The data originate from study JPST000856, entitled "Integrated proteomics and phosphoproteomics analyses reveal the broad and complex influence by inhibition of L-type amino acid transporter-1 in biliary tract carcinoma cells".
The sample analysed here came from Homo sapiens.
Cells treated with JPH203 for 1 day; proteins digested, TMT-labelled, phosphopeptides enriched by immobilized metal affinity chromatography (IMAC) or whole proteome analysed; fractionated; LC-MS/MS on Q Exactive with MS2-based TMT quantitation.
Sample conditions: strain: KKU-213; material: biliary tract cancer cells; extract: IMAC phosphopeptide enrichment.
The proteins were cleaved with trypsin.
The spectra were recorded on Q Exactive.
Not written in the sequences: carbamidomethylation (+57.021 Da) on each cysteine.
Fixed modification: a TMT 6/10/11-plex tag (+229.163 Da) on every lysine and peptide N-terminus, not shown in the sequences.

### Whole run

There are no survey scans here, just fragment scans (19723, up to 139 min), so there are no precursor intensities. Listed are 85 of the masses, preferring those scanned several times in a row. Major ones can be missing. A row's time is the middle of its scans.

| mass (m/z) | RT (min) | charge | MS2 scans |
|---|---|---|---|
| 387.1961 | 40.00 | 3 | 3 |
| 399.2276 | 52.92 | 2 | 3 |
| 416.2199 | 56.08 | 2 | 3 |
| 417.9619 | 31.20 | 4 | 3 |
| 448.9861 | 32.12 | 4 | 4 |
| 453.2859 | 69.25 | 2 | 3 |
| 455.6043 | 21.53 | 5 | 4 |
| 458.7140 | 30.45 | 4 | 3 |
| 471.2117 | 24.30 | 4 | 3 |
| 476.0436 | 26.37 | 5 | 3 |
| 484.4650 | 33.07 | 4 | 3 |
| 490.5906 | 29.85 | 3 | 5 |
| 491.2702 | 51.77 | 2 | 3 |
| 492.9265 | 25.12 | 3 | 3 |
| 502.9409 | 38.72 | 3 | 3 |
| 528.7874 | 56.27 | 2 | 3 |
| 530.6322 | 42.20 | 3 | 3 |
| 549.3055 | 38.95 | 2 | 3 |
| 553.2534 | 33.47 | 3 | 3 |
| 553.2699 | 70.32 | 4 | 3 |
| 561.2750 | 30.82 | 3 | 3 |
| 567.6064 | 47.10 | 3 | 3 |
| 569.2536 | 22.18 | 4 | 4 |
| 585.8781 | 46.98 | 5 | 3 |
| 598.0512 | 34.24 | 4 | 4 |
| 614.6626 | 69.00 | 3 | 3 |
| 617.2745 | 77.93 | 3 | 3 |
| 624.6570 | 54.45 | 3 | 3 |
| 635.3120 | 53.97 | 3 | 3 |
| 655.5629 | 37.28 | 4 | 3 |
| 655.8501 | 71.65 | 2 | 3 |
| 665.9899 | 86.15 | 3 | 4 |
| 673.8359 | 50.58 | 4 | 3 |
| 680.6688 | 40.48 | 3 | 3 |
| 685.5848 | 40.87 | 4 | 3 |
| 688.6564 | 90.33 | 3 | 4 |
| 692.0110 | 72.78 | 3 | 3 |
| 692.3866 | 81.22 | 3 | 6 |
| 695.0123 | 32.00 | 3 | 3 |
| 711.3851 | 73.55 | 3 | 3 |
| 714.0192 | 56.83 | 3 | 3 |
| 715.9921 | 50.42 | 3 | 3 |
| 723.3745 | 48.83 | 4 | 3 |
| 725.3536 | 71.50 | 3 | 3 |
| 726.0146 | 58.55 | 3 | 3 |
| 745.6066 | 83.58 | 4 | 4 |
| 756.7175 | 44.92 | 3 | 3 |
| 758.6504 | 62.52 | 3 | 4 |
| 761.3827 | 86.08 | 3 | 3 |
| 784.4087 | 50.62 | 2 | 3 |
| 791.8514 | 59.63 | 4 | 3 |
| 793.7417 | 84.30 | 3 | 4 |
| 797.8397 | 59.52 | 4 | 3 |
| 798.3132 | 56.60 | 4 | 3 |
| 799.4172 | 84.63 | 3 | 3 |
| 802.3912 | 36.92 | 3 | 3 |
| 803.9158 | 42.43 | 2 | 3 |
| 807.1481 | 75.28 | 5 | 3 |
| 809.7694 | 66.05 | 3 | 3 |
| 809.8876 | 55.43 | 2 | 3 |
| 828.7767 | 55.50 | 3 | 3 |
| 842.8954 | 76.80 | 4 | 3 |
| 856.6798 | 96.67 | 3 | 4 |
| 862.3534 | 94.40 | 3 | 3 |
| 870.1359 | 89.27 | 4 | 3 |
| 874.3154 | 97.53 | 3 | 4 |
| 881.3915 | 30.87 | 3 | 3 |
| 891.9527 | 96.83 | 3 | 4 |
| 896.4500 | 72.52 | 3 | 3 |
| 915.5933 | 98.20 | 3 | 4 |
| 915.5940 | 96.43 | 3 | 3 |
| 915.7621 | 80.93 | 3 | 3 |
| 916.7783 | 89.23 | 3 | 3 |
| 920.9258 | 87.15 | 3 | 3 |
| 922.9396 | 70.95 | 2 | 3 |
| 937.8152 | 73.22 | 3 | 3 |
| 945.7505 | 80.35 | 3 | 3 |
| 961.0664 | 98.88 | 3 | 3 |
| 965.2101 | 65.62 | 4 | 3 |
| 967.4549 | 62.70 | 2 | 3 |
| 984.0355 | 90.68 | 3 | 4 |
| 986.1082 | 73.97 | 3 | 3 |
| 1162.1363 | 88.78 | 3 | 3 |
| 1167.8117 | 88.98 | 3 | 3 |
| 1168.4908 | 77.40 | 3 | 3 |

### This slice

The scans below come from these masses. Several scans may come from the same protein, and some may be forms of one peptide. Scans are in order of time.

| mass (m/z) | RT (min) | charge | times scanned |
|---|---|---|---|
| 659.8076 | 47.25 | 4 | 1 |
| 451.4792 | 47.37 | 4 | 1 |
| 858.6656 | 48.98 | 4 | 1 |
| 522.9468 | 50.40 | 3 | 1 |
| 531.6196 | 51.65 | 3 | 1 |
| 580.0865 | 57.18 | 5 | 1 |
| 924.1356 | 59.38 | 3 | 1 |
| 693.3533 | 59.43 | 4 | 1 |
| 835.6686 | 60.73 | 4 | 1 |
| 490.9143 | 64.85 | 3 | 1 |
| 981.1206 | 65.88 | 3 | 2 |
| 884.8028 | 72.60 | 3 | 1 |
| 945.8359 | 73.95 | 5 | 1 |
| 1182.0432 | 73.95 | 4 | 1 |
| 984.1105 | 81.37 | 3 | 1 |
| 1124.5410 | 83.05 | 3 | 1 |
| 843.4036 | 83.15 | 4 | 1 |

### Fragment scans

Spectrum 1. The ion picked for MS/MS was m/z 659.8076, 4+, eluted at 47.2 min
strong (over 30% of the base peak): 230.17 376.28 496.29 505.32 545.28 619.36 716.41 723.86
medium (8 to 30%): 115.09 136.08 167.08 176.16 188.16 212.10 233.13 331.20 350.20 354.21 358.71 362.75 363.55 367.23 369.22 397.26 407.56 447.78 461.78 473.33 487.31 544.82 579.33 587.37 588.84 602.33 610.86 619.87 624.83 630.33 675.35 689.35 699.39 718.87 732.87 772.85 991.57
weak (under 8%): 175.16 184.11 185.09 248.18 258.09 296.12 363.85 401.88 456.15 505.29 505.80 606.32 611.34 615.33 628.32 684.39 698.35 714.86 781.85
Top hit: HKS(+79.97)ES(+79.97)PCESPYPNEK
Chance of being right: 60%
Next best: HKS(+79.97)ESPCES(+79.97)PYPNEK 30%
From: THO complex subunit 2 (THOC2, Q8NI27)
Explained peaks for the leading candidate: 136.08 -> Imm-Y | 167.08 -> SP-H2O internal | 184.11 -> PN-CO internal | 185.09 -> SP internal | 212.10 -> PN internal | 230.17 -> whole tag | 258.09 -> PC internal | 350.20 -> y4-NH3++ | 358.71 -> y4++ | 362.75 -> b2++ | 367.23 -> b1 | 376.28 -> y1 | 397.26 -> b3-H3PO4++ | 461.78 -> b4-H3PO4++ | 487.31 -> y2-H2O | 505.32 -> y2 | 545.28 -> b5-H3PO4++ | 602.33 -> y3-NH3 | 619.36 -> y3 | 699.39 -> y4-NH3 | 716.41 -> y4

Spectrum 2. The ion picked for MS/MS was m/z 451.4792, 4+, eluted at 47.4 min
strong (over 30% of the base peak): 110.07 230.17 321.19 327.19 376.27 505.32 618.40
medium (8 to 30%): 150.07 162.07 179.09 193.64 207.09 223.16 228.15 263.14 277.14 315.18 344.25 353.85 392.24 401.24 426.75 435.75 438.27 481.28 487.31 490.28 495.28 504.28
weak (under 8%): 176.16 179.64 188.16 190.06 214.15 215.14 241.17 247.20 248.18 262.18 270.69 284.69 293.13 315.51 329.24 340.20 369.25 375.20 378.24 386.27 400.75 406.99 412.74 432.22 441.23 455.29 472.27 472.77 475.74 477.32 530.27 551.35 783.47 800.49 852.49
Top hit: RS(+79.97)LTNS(+79.97)HLEK
Chance of being right: 90%
Next best: RS(+79.97)LT(+79.97)NSHLEK 5%
From: Sodium-coupled neutral amino acid symporter 1 (SLC38A1, Q9H2H9)
Explained peaks for the leading candidate: 110.07 -> Imm-H | 193.64 -> b1++ | 215.14 -> LT internal | 228.15 -> b2-H3PO4++ | 230.17 -> whole tag | 277.14 -> b2++ | 284.69 -> b3-H3PO4++ | 375.20 -> b4-H2O++ | 376.27 -> y1 | 378.24 -> y4++ | 386.27 -> b1 | 392.24 -> b5-H3PO4++ | 412.74 -> y5-H3PO4++ | 432.22 -> b5-H2O++ | 441.23 -> b5++ | 455.29 -> b2-H3PO4 | 475.74 -> b6-H3PO4++ | 487.31 -> y2-H2O | 505.32 -> y2 | 618.40 -> y3 | 783.47 -> b5-H3PO4

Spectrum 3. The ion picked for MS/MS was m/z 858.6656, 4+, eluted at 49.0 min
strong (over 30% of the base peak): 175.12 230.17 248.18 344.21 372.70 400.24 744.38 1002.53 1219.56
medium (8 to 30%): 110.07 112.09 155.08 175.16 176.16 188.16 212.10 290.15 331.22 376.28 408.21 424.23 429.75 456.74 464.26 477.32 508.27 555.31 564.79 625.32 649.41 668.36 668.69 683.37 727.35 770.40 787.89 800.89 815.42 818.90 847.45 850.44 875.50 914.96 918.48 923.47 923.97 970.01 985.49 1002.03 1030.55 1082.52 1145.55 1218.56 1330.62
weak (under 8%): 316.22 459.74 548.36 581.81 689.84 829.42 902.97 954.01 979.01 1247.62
Top hit: NPNQSSQVMDPPTARPTEPES(+79.97)PKNDR isolated at M+1
Chance of being right: 85%
From: TNFAIP3-interacting protein 1 (TNIP1, Q15025)
Explained peaks: 112.09 -> Imm-R-NH3 | 175.12 -> y1 | 230.17 -> whole tag | 290.15 -> y2 | 316.22 -> a1 | 344.21 -> b1 | 429.75 -> y5++ | 464.26 -> y6-H3PO4++ | 555.31 -> b3 | 683.37 -> b4 | 770.40 -> b5 | 985.49 -> b7 | 1002.03 -> y16-H3PO4++ | 1002.53 -> y16-H3PO4++ isotope | 1330.62 -> b10

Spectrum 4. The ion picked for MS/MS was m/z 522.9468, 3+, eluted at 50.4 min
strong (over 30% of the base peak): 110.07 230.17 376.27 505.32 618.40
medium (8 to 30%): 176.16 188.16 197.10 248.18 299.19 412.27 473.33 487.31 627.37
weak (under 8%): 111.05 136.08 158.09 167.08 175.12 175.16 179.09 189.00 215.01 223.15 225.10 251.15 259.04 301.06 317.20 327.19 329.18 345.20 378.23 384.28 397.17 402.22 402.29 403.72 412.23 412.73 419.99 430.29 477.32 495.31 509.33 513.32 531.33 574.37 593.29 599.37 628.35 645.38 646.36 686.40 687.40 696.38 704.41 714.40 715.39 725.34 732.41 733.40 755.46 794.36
Relative to scan 2, the neutral mass is about 236.07 Da lighter. Recurring here: scan 2's y1, y2, y3 and y4++.
Top hit: SLTNS(+79.97)HLEK
Chance of being right: 75%
Next best: SLT(+79.97)NSHLEK 15%; S(+79.97)LTNSHLEK 5%
From: Sodium-coupled neutral amino acid symporter 1 (SLC38A1, Q9H2H9)
Explained peaks for the leading candidate: 110.07 -> Imm-H | 223.15 -> HL-CO internal | 230.17 -> whole tag | 251.15 -> HL internal | 317.20 -> b1 | 329.18 -> LTN internal | 376.27 -> y1 | 378.23 -> y4++ | 402.29 -> a2 | 412.27 -> b2-H2O | 430.29 -> b2 | 487.31 -> y2-H2O | 505.32 -> y2 | 513.32 -> b3-H2O | 531.33 -> b3 | 618.40 -> y3 | 627.37 -> b4-H2O | 628.35 -> b4-NH3 | 645.38 -> b4 | 714.40 -> b5-H3PO4 | 755.46 -> y4 | 794.36 -> b5-H2O

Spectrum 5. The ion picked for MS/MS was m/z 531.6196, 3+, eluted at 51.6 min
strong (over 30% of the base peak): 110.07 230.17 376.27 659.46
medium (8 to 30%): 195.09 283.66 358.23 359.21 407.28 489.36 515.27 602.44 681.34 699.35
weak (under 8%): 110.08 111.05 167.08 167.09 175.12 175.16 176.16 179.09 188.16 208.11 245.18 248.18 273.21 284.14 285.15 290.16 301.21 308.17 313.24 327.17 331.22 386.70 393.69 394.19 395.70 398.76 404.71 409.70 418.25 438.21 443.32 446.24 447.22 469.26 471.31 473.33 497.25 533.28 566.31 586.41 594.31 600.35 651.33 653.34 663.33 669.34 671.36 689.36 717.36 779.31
Top hit: ESSPS(+79.97)HGLLK
Chance of being right: 60%
Next best: ESS(+79.97)PSHGLLK 35%
From: Deubiquitinating protein VCPIP1 (VCPIP1, Q96JH7)
Explained peaks for the leading candidate: 110.07 -> Imm-H | 167.09 -> HG-CO internal | 195.09 -> HG internal | 230.17 -> whole tag | 245.18 -> y2++ | 308.17 -> HGL internal | 331.22 -> a1 | 359.21 -> b1 | 376.27 -> y1 | 398.76 -> y5++ | 418.25 -> a2 | 446.24 -> b2 | 447.22 -> b7-H3PO4++ | 489.36 -> y2 | 515.27 -> b3-H2O | 533.28 -> b3 | 602.44 -> y3 | 659.46 -> y4 | 699.35 -> b5-H3PO4 | 779.31 -> b5-H2O

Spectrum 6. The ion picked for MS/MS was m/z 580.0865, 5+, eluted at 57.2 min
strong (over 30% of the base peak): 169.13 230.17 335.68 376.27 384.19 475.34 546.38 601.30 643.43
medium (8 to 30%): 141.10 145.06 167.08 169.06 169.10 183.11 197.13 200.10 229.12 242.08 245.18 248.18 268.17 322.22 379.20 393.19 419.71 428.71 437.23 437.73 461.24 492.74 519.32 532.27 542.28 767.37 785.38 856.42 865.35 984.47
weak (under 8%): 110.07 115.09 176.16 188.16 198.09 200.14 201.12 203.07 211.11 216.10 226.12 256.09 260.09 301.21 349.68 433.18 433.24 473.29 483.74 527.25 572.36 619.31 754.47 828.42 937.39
Top hit: ACAS(+79.97)PSAQVEGSPVAGSDGSQPAVK isolated at M+1
Chance of being right: 90%
From: Leucine-rich repeat and WD repeat-containing protein 1 (LRWD1, Q9UFC0)
Explained peaks: 141.10 -> PA-CO internal | 145.06 -> GS internal | 169.10 -> PA internal | 169.13 -> PV-CO internal | 197.13 -> PV internal | 198.09 -> SQ-H2O internal | 200.10 -> AQ internal | 201.12 -> VE-CO internal | 203.07 -> SD internal | 211.11 -> VE-H2O internal | 216.10 -> SQ internal | 226.12 -> QP internal | 229.12 -> VE internal | 230.17 -> whole tag | 242.08 -> GSD-H2O internal | 260.09 -> GSD internal | 268.17 -> PVA internal | 301.21 -> b1 | 322.22 -> y4++ | 376.27 -> y1 | 384.19 -> PSAQ internal | 433.24 -> a2 | 461.24 -> b2 | 475.34 -> y2 | 527.25 -> PVAGSD internal | 532.27 -> b3 | 546.38 -> y3 | 601.30 -> b4-H3PO4 | 643.43 -> y4 | 754.47 -> y5-NH3 | 785.38 -> b6-H3PO4 | 856.42 -> b7-H3PO4 | 865.35 -> b6-H2O | 984.47 -> b8-H3PO4

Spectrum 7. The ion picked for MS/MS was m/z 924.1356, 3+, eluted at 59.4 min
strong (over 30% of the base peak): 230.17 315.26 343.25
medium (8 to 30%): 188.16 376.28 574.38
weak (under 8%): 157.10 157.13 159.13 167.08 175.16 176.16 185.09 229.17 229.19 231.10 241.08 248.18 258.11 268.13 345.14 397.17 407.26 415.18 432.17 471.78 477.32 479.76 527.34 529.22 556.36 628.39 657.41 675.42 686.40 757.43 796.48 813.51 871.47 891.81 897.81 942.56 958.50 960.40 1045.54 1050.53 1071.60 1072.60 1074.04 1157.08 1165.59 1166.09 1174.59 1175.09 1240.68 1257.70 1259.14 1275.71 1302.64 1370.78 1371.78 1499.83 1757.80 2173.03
Top hit: IPSTENSSQEISVEERT(+79.97)PTK
Chance of being right: 99%
From: Msx2-interacting protein (SPEN, Q96T58)
Explained peaks: 157.10 -> PS-CO internal | 167.08 -> PS-H2O internal | 185.09 -> PS internal | 230.17 -> whole tag | 231.10 -> TE internal | 258.11 -> QE internal | 315.26 -> a1 | 343.25 -> b1 | 345.14 -> TEN internal | 376.28 -> y1 | 407.26 -> y5-H3PO4++ | 415.18 -> PSTE internal | 432.17 -> STEN internal | 471.78 -> y6-H3PO4++ | 477.32 -> y2 | 527.34 -> b3 | 529.22 -> PSTEN internal | 556.36 -> y3-H2O | 574.38 -> y3 | 628.39 -> b4 | 657.41 -> y4-H3PO4 | 757.43 -> b5 | 813.51 -> y5-H3PO4 | 871.47 -> b6 | 942.56 -> y6-H3PO4 | 958.50 -> b7 | 1045.54 -> b8 | 1071.60 -> y7-H3PO4 | 1072.60 -> y7-H3PO4 isotope | 1165.59 -> y19-H3PO4++ | 1166.09 -> y19-H3PO4++ isotope | 1257.70 -> y9-H3PO4 | 1302.64 -> b10 | 1370.78 -> y10-H3PO4 | 1371.78 -> y10-H3PO4 isotope | 1499.83 -> y11-H3PO4

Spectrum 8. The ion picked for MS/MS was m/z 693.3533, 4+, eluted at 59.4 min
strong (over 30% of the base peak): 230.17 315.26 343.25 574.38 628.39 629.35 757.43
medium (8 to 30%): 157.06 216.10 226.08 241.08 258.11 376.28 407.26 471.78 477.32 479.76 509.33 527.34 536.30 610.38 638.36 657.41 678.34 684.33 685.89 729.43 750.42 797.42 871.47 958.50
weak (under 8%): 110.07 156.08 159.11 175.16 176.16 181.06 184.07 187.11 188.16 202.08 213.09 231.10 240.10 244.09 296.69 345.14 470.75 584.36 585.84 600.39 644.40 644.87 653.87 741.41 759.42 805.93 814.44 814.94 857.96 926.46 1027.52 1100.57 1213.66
The same neutral mass as scan 7, at another charge and at about the same time. The peaks in common include scan 7's b3, b4, b5, b6, b7, y1, y2 and y3.
Top hit: IPSTENSSQEISVEERT(+79.97)PTK
Chance of being right: 99%
From: Msx2-interacting protein (SPEN, Q96T58)
Explained peaks: 159.11 -> SV-CO internal | 184.07 -> NS-H2O internal | 187.11 -> SV internal | 202.08 -> NS internal | 213.09 -> TE-H2O internal | 216.10 -> SQ internal | 226.08 -> EN-H2O internal | 230.17 -> whole tag | 231.10 -> TE internal | 240.10 -> QE-H2O internal | 244.09 -> EN internal | 258.11 -> QE internal | 315.26 -> a1 | 343.25 -> b1 | 345.14 -> TEN internal | 376.28 -> y1 | 407.26 -> y5-H3PO4++ | 471.78 -> y6-H3PO4++ | 477.32 -> y2 | 509.33 -> b3-H2O | 527.34 -> b3 | 536.30 -> y7-H3PO4++ | 574.38 -> y3 | 585.84 -> y8-H3PO4++ | 600.39 -> a4 | 610.38 -> b4-H2O | 628.39 -> b4 | 629.35 -> y9-H3PO4++ | 657.41 -> y4-H3PO4 | 678.34 -> y9++ | 685.89 -> y10-H3PO4++ | 729.43 -> a5 | 750.42 -> y11-H3PO4++ | 757.43 -> b5 | 814.44 -> y12-H3PO4++ | 814.94 -> y12-H3PO4++ isotope | 857.96 -> y13-H3PO4++ | 871.47 -> b6 | 958.50 -> b7 | 1027.52 -> b8-H2O

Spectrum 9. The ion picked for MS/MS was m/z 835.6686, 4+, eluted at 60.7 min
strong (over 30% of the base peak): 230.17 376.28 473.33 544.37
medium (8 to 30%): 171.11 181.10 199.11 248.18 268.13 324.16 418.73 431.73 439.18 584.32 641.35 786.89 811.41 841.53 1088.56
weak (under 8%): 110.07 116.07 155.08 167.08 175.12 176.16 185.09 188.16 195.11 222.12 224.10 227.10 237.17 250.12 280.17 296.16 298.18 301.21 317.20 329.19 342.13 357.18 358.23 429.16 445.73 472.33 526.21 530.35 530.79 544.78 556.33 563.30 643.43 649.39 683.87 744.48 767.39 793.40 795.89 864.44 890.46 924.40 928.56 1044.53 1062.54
Top hit: AGPEGTS(+79.97)PPTPTPSTATGGPPEDSPTVAPK
Chance of being right: 55%
Next best: AGPEGT(+79.97)SPPTPTPSTATGGPPEDSPTVAPK 15%; AGPEGTSPPT(+79.97)PTPSTATGGPPEDSPTVAPK 10%; AGPEGTSPPTPT(+79.97)PSTATGGPPEDSPTVAPK 5%
From: Histone-lysine N-methyltransferase 2B (KMT2B, Q9UMN6)
Explained peaks for the leading candidate: 155.08 -> GP internal | 167.08 -> PS-H2O internal | 171.11 -> VA internal | 181.10 -> PT-H2O internal | 185.09 -> PS internal | 195.11 -> PP internal | 199.11 -> PT internal | 227.10 -> PE internal | 230.17 -> whole tag | 237.17 -> y2++ | 280.17 -> PTV-H2O internal | 296.16 -> PPT internal | 298.18 -> PTV internal | 301.21 -> b1 | 324.16 -> PPE internal | 342.13 -> PED internal | 357.18 -> PSTA internal | 358.23 -> b2 | 376.28 -> y1 | 429.16 -> PEDS internal | 439.18 -> PPED internal | 473.33 -> y2 | 526.21 -> PPEDS internal | 544.37 -> y3 | 556.33 -> a4 | 584.32 -> b4 | 641.35 -> b5 | 643.43 -> y4 | 683.87 -> y11++ | 744.48 -> y5 | 811.41 -> b7-H3PO4 | 841.53 -> y6 | 928.56 -> y7

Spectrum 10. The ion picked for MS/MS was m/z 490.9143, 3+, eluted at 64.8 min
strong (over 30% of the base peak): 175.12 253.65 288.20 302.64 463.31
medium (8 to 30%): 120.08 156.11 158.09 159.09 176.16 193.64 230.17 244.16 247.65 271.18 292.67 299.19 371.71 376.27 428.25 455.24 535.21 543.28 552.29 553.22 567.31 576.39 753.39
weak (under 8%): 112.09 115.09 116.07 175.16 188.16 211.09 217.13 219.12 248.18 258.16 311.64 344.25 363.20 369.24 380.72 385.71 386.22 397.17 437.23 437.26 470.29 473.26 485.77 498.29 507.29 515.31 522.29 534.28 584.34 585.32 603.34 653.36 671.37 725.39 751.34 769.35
Top hit: RES(+79.97)WISDIR
Chance of being right: 99%
From: Coronin-7 (CORO7, P57737)
Explained peaks: 112.09 -> Imm-R-NH3 | 158.09 -> y1-NH3 | 159.09 -> Imm-W | 175.12 -> y1 | 193.64 -> b1++ | 230.17 -> whole tag | 258.16 -> b2++ | 271.18 -> y2-NH3 | 288.20 -> y2 | 292.67 -> b3-H3PO4++ | 385.71 -> b4-H3PO4++ | 485.77 -> b6-H3PO4++ | 498.29 -> b2-NH3 | 515.31 -> b2 | 543.28 -> b7-H3PO4++ | 584.34 -> b3-H3PO4 | 603.34 -> y5

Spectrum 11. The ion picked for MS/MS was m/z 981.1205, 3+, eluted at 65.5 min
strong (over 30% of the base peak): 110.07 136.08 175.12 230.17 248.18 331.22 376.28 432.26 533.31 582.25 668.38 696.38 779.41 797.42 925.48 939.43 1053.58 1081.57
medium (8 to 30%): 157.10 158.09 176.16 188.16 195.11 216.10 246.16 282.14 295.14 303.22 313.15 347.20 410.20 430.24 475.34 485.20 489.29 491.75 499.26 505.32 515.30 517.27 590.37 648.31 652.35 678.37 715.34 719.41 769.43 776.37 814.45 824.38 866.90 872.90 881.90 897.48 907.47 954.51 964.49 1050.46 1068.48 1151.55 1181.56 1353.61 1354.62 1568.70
Top hit: TTTYTQGVPPSQGDLEYQMST(+79.97)TAR
Chance of being right: 85%
Next best: TTTYTQGVPPSQGDLEYQMS(+79.97)TTAR 5%; TTTYTQGVPPSQGDLEYQMSTT(+79.97)AR 5%
From: Junction plakoglobin (JUP, P14923)
Explained peaks for the leading candidate: 136.08 -> Imm-Y | 157.10 -> GV internal | 158.09 -> y1-NH3 | 175.12 -> y1 | 195.11 -> PP internal | 216.10 -> SQ internal | 230.17 -> whole tag | 246.16 -> y2 | 282.14 -> PPS internal | 295.14 -> PSQ-H2O internal | 303.22 -> a1 | 313.15 -> PSQ internal | 331.22 -> b1 | 347.20 -> y3 | 410.20 -> PPSQ internal | 430.24 -> y4-H3PO4 | 432.26 -> b2 | 485.20 -> PSQGD internal | 505.32 -> a3 | 515.30 -> b3-H2O | 517.27 -> y5-H3PO4 | 533.31 -> b3 | 582.25 -> PPSQGD internal | 648.31 -> y6-H3PO4 | 668.38 -> a4 | 678.37 -> b4-H2O | 696.38 -> b4 | 769.43 -> a5 | 776.37 -> y7-H3PO4 | 779.41 -> b5-H2O | 797.42 -> b5 | 881.90 -> y16-H3PO4++ | 897.48 -> a6 | 907.47 -> b6-H2O | 925.48 -> b6 | 939.43 -> y8-H3PO4 | 964.49 -> b7-H2O | 1053.58 -> a8 | 1068.48 -> y9-H3PO4 | 1081.57 -> b8 | 1181.56 -> y10-H3PO4 | 1353.61 -> y12-H3PO4 | 1354.62 -> y12-H3PO4 isotope | 1568.70 -> y14-H3PO4

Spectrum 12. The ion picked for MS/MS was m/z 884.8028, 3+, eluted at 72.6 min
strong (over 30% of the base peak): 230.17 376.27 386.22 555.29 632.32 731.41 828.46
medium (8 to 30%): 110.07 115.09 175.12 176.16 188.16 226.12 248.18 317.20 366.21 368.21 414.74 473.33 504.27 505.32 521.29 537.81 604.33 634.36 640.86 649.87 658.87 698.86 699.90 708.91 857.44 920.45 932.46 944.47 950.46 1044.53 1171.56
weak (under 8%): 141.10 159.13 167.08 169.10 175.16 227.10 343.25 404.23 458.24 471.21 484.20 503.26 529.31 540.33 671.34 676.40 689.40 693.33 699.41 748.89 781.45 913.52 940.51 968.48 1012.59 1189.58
Top hit: SS(+79.97)PKSEIEVISEPPEEK
Chance of being right: 65%
Next best: SSPKS(+79.97)EIEVISEPPEEK 30%
From: SLIT-ROBO Rho GTPase-activating protein 2 (SRGAP2, O75044)
Explained peaks for the leading candidate: 230.17 -> whole tag | 317.20 -> b1 | 366.21 -> y4++ | 376.27 -> y1 | 386.22 -> b2-H3PO4 | 414.74 -> y5++ | 484.20 -> b2 | 504.27 -> b5-H2O++ | 505.32 -> y2 | 634.36 -> y3 | 649.87 -> b8-H3PO4++ | 698.86 -> b8++ | 699.41 -> b9-H3PO4++ | 699.90 -> b9-H3PO4++ isotope | 731.41 -> y4 | 828.46 -> y5 | 913.52 -> PKSEIE internal | 1044.53 -> y7

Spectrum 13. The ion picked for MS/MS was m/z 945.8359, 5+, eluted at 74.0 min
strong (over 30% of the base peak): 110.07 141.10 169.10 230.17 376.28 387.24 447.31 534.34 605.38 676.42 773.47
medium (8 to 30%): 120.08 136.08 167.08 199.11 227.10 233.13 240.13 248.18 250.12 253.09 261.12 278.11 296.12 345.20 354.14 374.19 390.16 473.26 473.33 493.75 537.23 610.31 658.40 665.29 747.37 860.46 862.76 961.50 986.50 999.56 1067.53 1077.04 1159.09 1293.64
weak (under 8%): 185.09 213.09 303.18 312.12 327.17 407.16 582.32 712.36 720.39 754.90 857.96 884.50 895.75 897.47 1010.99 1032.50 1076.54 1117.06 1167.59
Top hit: DQHHLGS(+79.97)PSRLSVGEQPDVT(+79.97)HDPYEFLQS(+79.97)PEPAASAK
Chance of being right: 30%
Next best: DQHHLGS(+79.97)PSRLSVGEQPDVTHDPY(+79.97)EFLQS(+79.97)PEPAASAK 25%; DQHHLGS(+79.97)PSRLS(+79.97)VGEQPDVTHDPYEFLQS(+79.97)PEPAASAK 10%; DQHHLGS(+79.97)PSRLSVGEQPDVT(+79.97)HDPY(+79.97)EFLQSPEPAASAK 5%
From: Bromodomain-containing protein 9 (BRD9, Q9H8M2), if the peptide is right
Explained peaks for the leading candidate: 110.07 -> Imm-H | 120.08 -> Imm-F | 136.08 -> Imm-Y | 141.10 -> PA-CO internal | 167.08 -> PS-H2O internal | 169.10 -> PA internal | 185.09 -> PS internal | 199.11 -> PE-CO internal | 213.09 -> PD internal | 227.10 -> PE internal | 230.17 -> whole tag | 233.13 -> PY-CO internal | 240.13 -> PAA internal | 253.09 -> HD internal | 261.12 -> PY internal | 327.17 -> PAAS internal | 345.20 -> b1 | 374.19 -> b4++ | 376.28 -> y1 | 387.24 -> y6++ | 390.16 -> PYE internal | 447.31 -> y2 | 473.26 -> b2 | 493.75 -> b7-H3PO4++ | 534.34 -> y3 | 537.23 -> PYEF internal | 582.32 -> a3 | 605.38 -> y4 | 610.31 -> b3 | 676.42 -> y5 | 720.39 -> b11-H3PO4++ | 747.37 -> b4 | 773.47 -> y6 | 860.46 -> b5 | 884.50 -> y7-H2O | 986.50 -> b7-H3PO4 | 999.56 -> y8 | 1076.54 -> b18-H3PO4++ | 1077.04 -> b18-H3PO4++ isotope

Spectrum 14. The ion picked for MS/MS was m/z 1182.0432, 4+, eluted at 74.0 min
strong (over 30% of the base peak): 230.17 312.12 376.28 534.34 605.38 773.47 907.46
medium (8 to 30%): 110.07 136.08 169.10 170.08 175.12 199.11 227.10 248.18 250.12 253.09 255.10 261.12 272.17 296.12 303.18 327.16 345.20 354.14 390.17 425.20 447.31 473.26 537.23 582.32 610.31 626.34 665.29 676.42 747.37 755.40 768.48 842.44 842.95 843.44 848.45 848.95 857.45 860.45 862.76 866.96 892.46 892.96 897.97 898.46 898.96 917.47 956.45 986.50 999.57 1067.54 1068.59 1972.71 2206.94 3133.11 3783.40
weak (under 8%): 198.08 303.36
Top hit: DQHHLGS(+79.97)PS(+79.97)RLSVGEQPDVTHDPYEFLQS(+79.97)PEPAASAK
Chance of being right: 30%
Next best: DQHHLGS(+79.97)PSRLS(+79.97)VGEQPDVTHDPYEFLQS(+79.97)PEPAASAK 25%; DQHHLGS(+79.97)PSRLSVGEQPDVT(+79.97)HDPYEFLQS(+79.97)PEPAASAK 10%; DQHHLGS(+79.97)PSRLSVGEQPDVTHDPY(+79.97)EFLQS(+79.97)PEPAASAK 10%
From: Bromodomain-containing protein 9 (BRD9, Q9H8M2), if the peptide is right
Explained peaks for the leading candidate: 110.07 -> Imm-H | 136.08 -> Imm-Y | 169.10 -> PA internal | 199.11 -> PE-CO internal | 227.10 -> PE internal | 230.17 -> whole tag | 253.09 -> HD internal | 261.12 -> PY internal | 327.16 -> PAAS internal | 345.20 -> b1 | 354.14 -> THD internal | 376.28 -> y1 | 390.17 -> PYE internal | 447.31 -> y2 | 473.26 -> b2 | 534.34 -> y3 | 537.23 -> PYEF internal | 582.32 -> a3 | 605.38 -> y4 | 610.31 -> b3 | 665.29 -> PDVTHD internal | 676.42 -> y5 | 747.37 -> b4 | 773.47 -> y6 | 842.44 -> b5-H2O | 860.45 -> b5 | 917.47 -> b6 | 986.50 -> b7-H3PO4 | 999.57 -> y8 | 1068.59 -> y9-H3PO4

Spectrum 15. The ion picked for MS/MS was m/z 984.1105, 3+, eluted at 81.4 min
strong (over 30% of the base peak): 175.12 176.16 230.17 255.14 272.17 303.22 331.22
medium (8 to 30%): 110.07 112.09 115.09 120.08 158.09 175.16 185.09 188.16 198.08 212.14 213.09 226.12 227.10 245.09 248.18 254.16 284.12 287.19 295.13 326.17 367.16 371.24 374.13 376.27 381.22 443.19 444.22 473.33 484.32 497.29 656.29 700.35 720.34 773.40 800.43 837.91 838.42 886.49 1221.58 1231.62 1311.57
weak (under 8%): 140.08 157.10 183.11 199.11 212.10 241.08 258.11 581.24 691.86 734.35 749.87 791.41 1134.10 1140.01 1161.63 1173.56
Top hit: TPS(+79.97)FELPDASERPPTY(+79.97)CELVPR
Chance of being right: 40%
Next best: TPS(+79.97)FELPDASERPPT(+79.97)YCELVPR 15%; TPSFELPDAS(+79.97)ERPPTY(+79.97)CELVPR 15%; TPSFELPDAS(+79.97)ERPPT(+79.97)YCELVPR 10%
From: SH2 domain-containing protein 3A (SH2D3A, Q9BRG2)
Explained peaks for the leading candidate: 112.09 -> Imm-R-NH3 | 120.08 -> Imm-F | 158.09 -> y1-NH3 | 175.12 -> y1 | 185.09 -> PD-CO internal | 199.11 -> PT internal | 213.09 -> PD internal | 230.17 -> whole tag | 254.16 -> y2-H2O | 255.14 -> y2-NH3 | 272.17 -> y2 | 284.12 -> PDA internal | 303.22 -> a1 | 326.17 -> LPD internal | 331.22 -> b1 | 371.24 -> y3 | 444.22 -> ASER internal | 484.32 -> y4 | 497.29 -> b3-H3PO4 | 656.29 -> y10++ | 734.35 -> y11++ | 773.40 -> y6 | 886.49 -> b6-H3PO4 | 1311.57 -> y10

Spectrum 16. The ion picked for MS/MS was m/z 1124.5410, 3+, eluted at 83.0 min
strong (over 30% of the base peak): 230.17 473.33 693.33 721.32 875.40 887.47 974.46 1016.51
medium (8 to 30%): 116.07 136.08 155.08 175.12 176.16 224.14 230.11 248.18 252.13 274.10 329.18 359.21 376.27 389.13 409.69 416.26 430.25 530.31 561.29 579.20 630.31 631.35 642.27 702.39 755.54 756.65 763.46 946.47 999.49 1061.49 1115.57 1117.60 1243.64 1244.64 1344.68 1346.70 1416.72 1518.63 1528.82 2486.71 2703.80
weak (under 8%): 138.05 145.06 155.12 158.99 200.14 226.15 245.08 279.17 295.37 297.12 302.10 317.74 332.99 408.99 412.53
Top hit: EAMCPGVSGEDS(+79.97)SLLLATQVEGQATNLQR isolated at M+1
Chance of being right: 55%
Next best: EAMCPGVSGEDSS(+79.97)LLLATQVEGQATNLQR isolated at M+1 40%
From: Junction plakoglobin (JUP, P14923)
Explained peaks for the leading candidate: 145.06 -> SG internal | 155.08 -> PG internal | 175.12 -> y1 | 230.11 -> TQ internal | 230.17 -> whole tag | 245.08 -> ED internal | 274.10 -> SGE internal | 302.10 -> GED internal | 329.18 -> TQV internal | 359.21 -> b1 | 389.13 -> MCP internal | 416.26 -> y3 | 430.25 -> b2 | 530.31 -> y4 | 561.29 -> b3 | 631.35 -> y5 | 693.33 -> a4 | 702.39 -> y6 | 721.32 -> b4 | 875.40 -> b6 | 887.47 -> y8 | 946.47 -> a7 | 974.46 -> b7 | 999.49 -> y9-NH3 | 1016.51 -> y9 | 1061.49 -> b8 | 1115.57 -> y10 | 1243.64 -> y11 | 1244.64 -> y11 isotope | 1344.68 -> y12 | 1518.63 -> b13-H3PO4 | 1528.82 -> y14

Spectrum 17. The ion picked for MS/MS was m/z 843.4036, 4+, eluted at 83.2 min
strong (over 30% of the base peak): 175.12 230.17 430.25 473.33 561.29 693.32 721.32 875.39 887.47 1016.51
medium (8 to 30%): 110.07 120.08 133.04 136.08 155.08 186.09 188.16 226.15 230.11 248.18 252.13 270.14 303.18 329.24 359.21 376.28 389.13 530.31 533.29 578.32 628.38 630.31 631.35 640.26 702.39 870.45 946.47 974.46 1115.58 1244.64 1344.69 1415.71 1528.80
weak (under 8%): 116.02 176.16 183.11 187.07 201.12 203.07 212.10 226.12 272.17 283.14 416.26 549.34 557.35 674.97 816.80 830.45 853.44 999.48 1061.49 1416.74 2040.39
Top hit: EAMCPGVSGEDS(+79.97)SLLLATQVEGQATNLQR
Chance of being right: 45%
Next best: EAMCPGVSGEDSS(+79.97)LLLATQVEGQATNLQR 45%; EAMCPGVS(+79.97)GEDSSLLLATQVEGQATNLQR 10%
From: Junction plakoglobin (JUP, P14923)
Explained peaks for the leading candidate: 133.04 -> Imm-C(cam) | 155.08 -> PG internal | 175.12 -> y1 | 183.11 -> SL-H2O internal | 186.09 -> GQ internal | 187.07 -> GE internal | 201.12 -> SL internal | 212.10 -> TQ-H2O internal | 230.11 -> TQ internal | 230.17 -> whole tag | 303.18 -> y2 | 359.21 -> b1 | 389.13 -> MCP internal | 416.26 -> y3 | 430.25 -> b2 | 530.31 -> y4 | 533.29 -> a3 | 561.29 -> b3 | 631.35 -> y5 | 693.32 -> a4 | 702.39 -> y6 | 721.32 -> b4 | 830.45 -> y7 | 870.45 -> y8-NH3 | 875.39 -> b6 | 887.47 -> y8 | 974.46 -> b7 | 999.48 -> y9-NH3 | 1016.51 -> y9 | 1061.49 -> b8 | 1115.58 -> y10 | 1344.69 -> y12 | 1415.71 -> y13 | 1528.80 -> y14

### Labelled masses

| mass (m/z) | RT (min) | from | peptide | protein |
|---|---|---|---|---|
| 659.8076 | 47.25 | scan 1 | HKS(+79.97)ES(+79.97)PCESPYPNEK (site uncertain) | THOC2 |
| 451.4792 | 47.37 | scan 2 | RS(+79.97)LTNS(+79.97)HLEK (site uncertain) | SLC38A1 |
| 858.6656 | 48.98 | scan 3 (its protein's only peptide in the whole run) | NPNQSSQVMDPPTARPTEPES(+79.97)PKNDR isolated at M+1 | TNIP1 (rests on one peptide) |
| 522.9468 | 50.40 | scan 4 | SLTNS(+79.97)HLEK (site uncertain) | SLC38A1 |
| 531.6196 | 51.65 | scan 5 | ESSPS(+79.97)HGLLK (site uncertain) | VCPIP1 |
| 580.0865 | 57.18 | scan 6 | ACAS(+79.97)PSAQVEGSPVAGSDGSQPAVK isolated at M+1 | LRWD1 |
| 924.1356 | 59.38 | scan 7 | IPSTENSSQEISVEERT(+79.97)PTK | SPEN |
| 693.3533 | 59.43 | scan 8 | IPSTENSSQEISVEERT(+79.97)PTK | SPEN |
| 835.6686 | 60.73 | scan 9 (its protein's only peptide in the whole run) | AGPEGTS(+79.97)PPTPTPSTATGGPPEDSPTVAPK (site uncertain) | KMT2B (rests on one peptide) |
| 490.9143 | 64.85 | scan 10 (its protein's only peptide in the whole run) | RES(+79.97)WISDIR | CORO7 (rests on one peptide) |
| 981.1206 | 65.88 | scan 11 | TTTYTQGVPPSQGDLEYQMST(+79.97)TAR (site uncertain) | JUP |
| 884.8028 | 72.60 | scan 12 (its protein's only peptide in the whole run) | SS(+79.97)PKSEIEVISEPPEEK (site uncertain) | SRGAP2 (rests on one peptide) |
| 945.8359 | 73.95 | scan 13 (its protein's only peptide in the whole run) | DQHHLGS(+79.97)PSRLSVGEQPDVT(+79.97)HDPYEFLQS(+79.97)PEPAASAK (only a guess) | BRD9, if the peptide is right (rests on one peptide) |
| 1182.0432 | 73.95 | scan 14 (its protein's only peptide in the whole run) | DQHHLGS(+79.97)PS(+79.97)RLSVGEQPDVTHDPYEFLQS(+79.97)PEPAASAK (only a guess) | BRD9, if the peptide is right (rests on one peptide) |
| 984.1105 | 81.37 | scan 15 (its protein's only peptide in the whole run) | TPS(+79.97)FELPDASERPPTY(+79.97)CELVPR (site uncertain) | SH2D3A (rests on one peptide) |
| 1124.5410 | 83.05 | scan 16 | EAMCPGVSGEDS(+79.97)SLLLATQVEGQATNLQR isolated at M+1 (site uncertain) | JUP |
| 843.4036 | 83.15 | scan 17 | EAMCPGVSGEDS(+79.97)SLLLATQVEGQATNLQR (site uncertain) | JUP |

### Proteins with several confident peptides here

- Scans 2 and 4: 2 peptides of Sodium-coupled neutral amino acid symporter 1 (SLC38A1, Q9H2H9). These scans cover residues 51-60 of its 487 residues.
- Scans 11, 16 and 17: 2 peptides of Junction plakoglobin (JUP, P14923). These scans cover residues 58-81 and 87-115 of its 745 residues.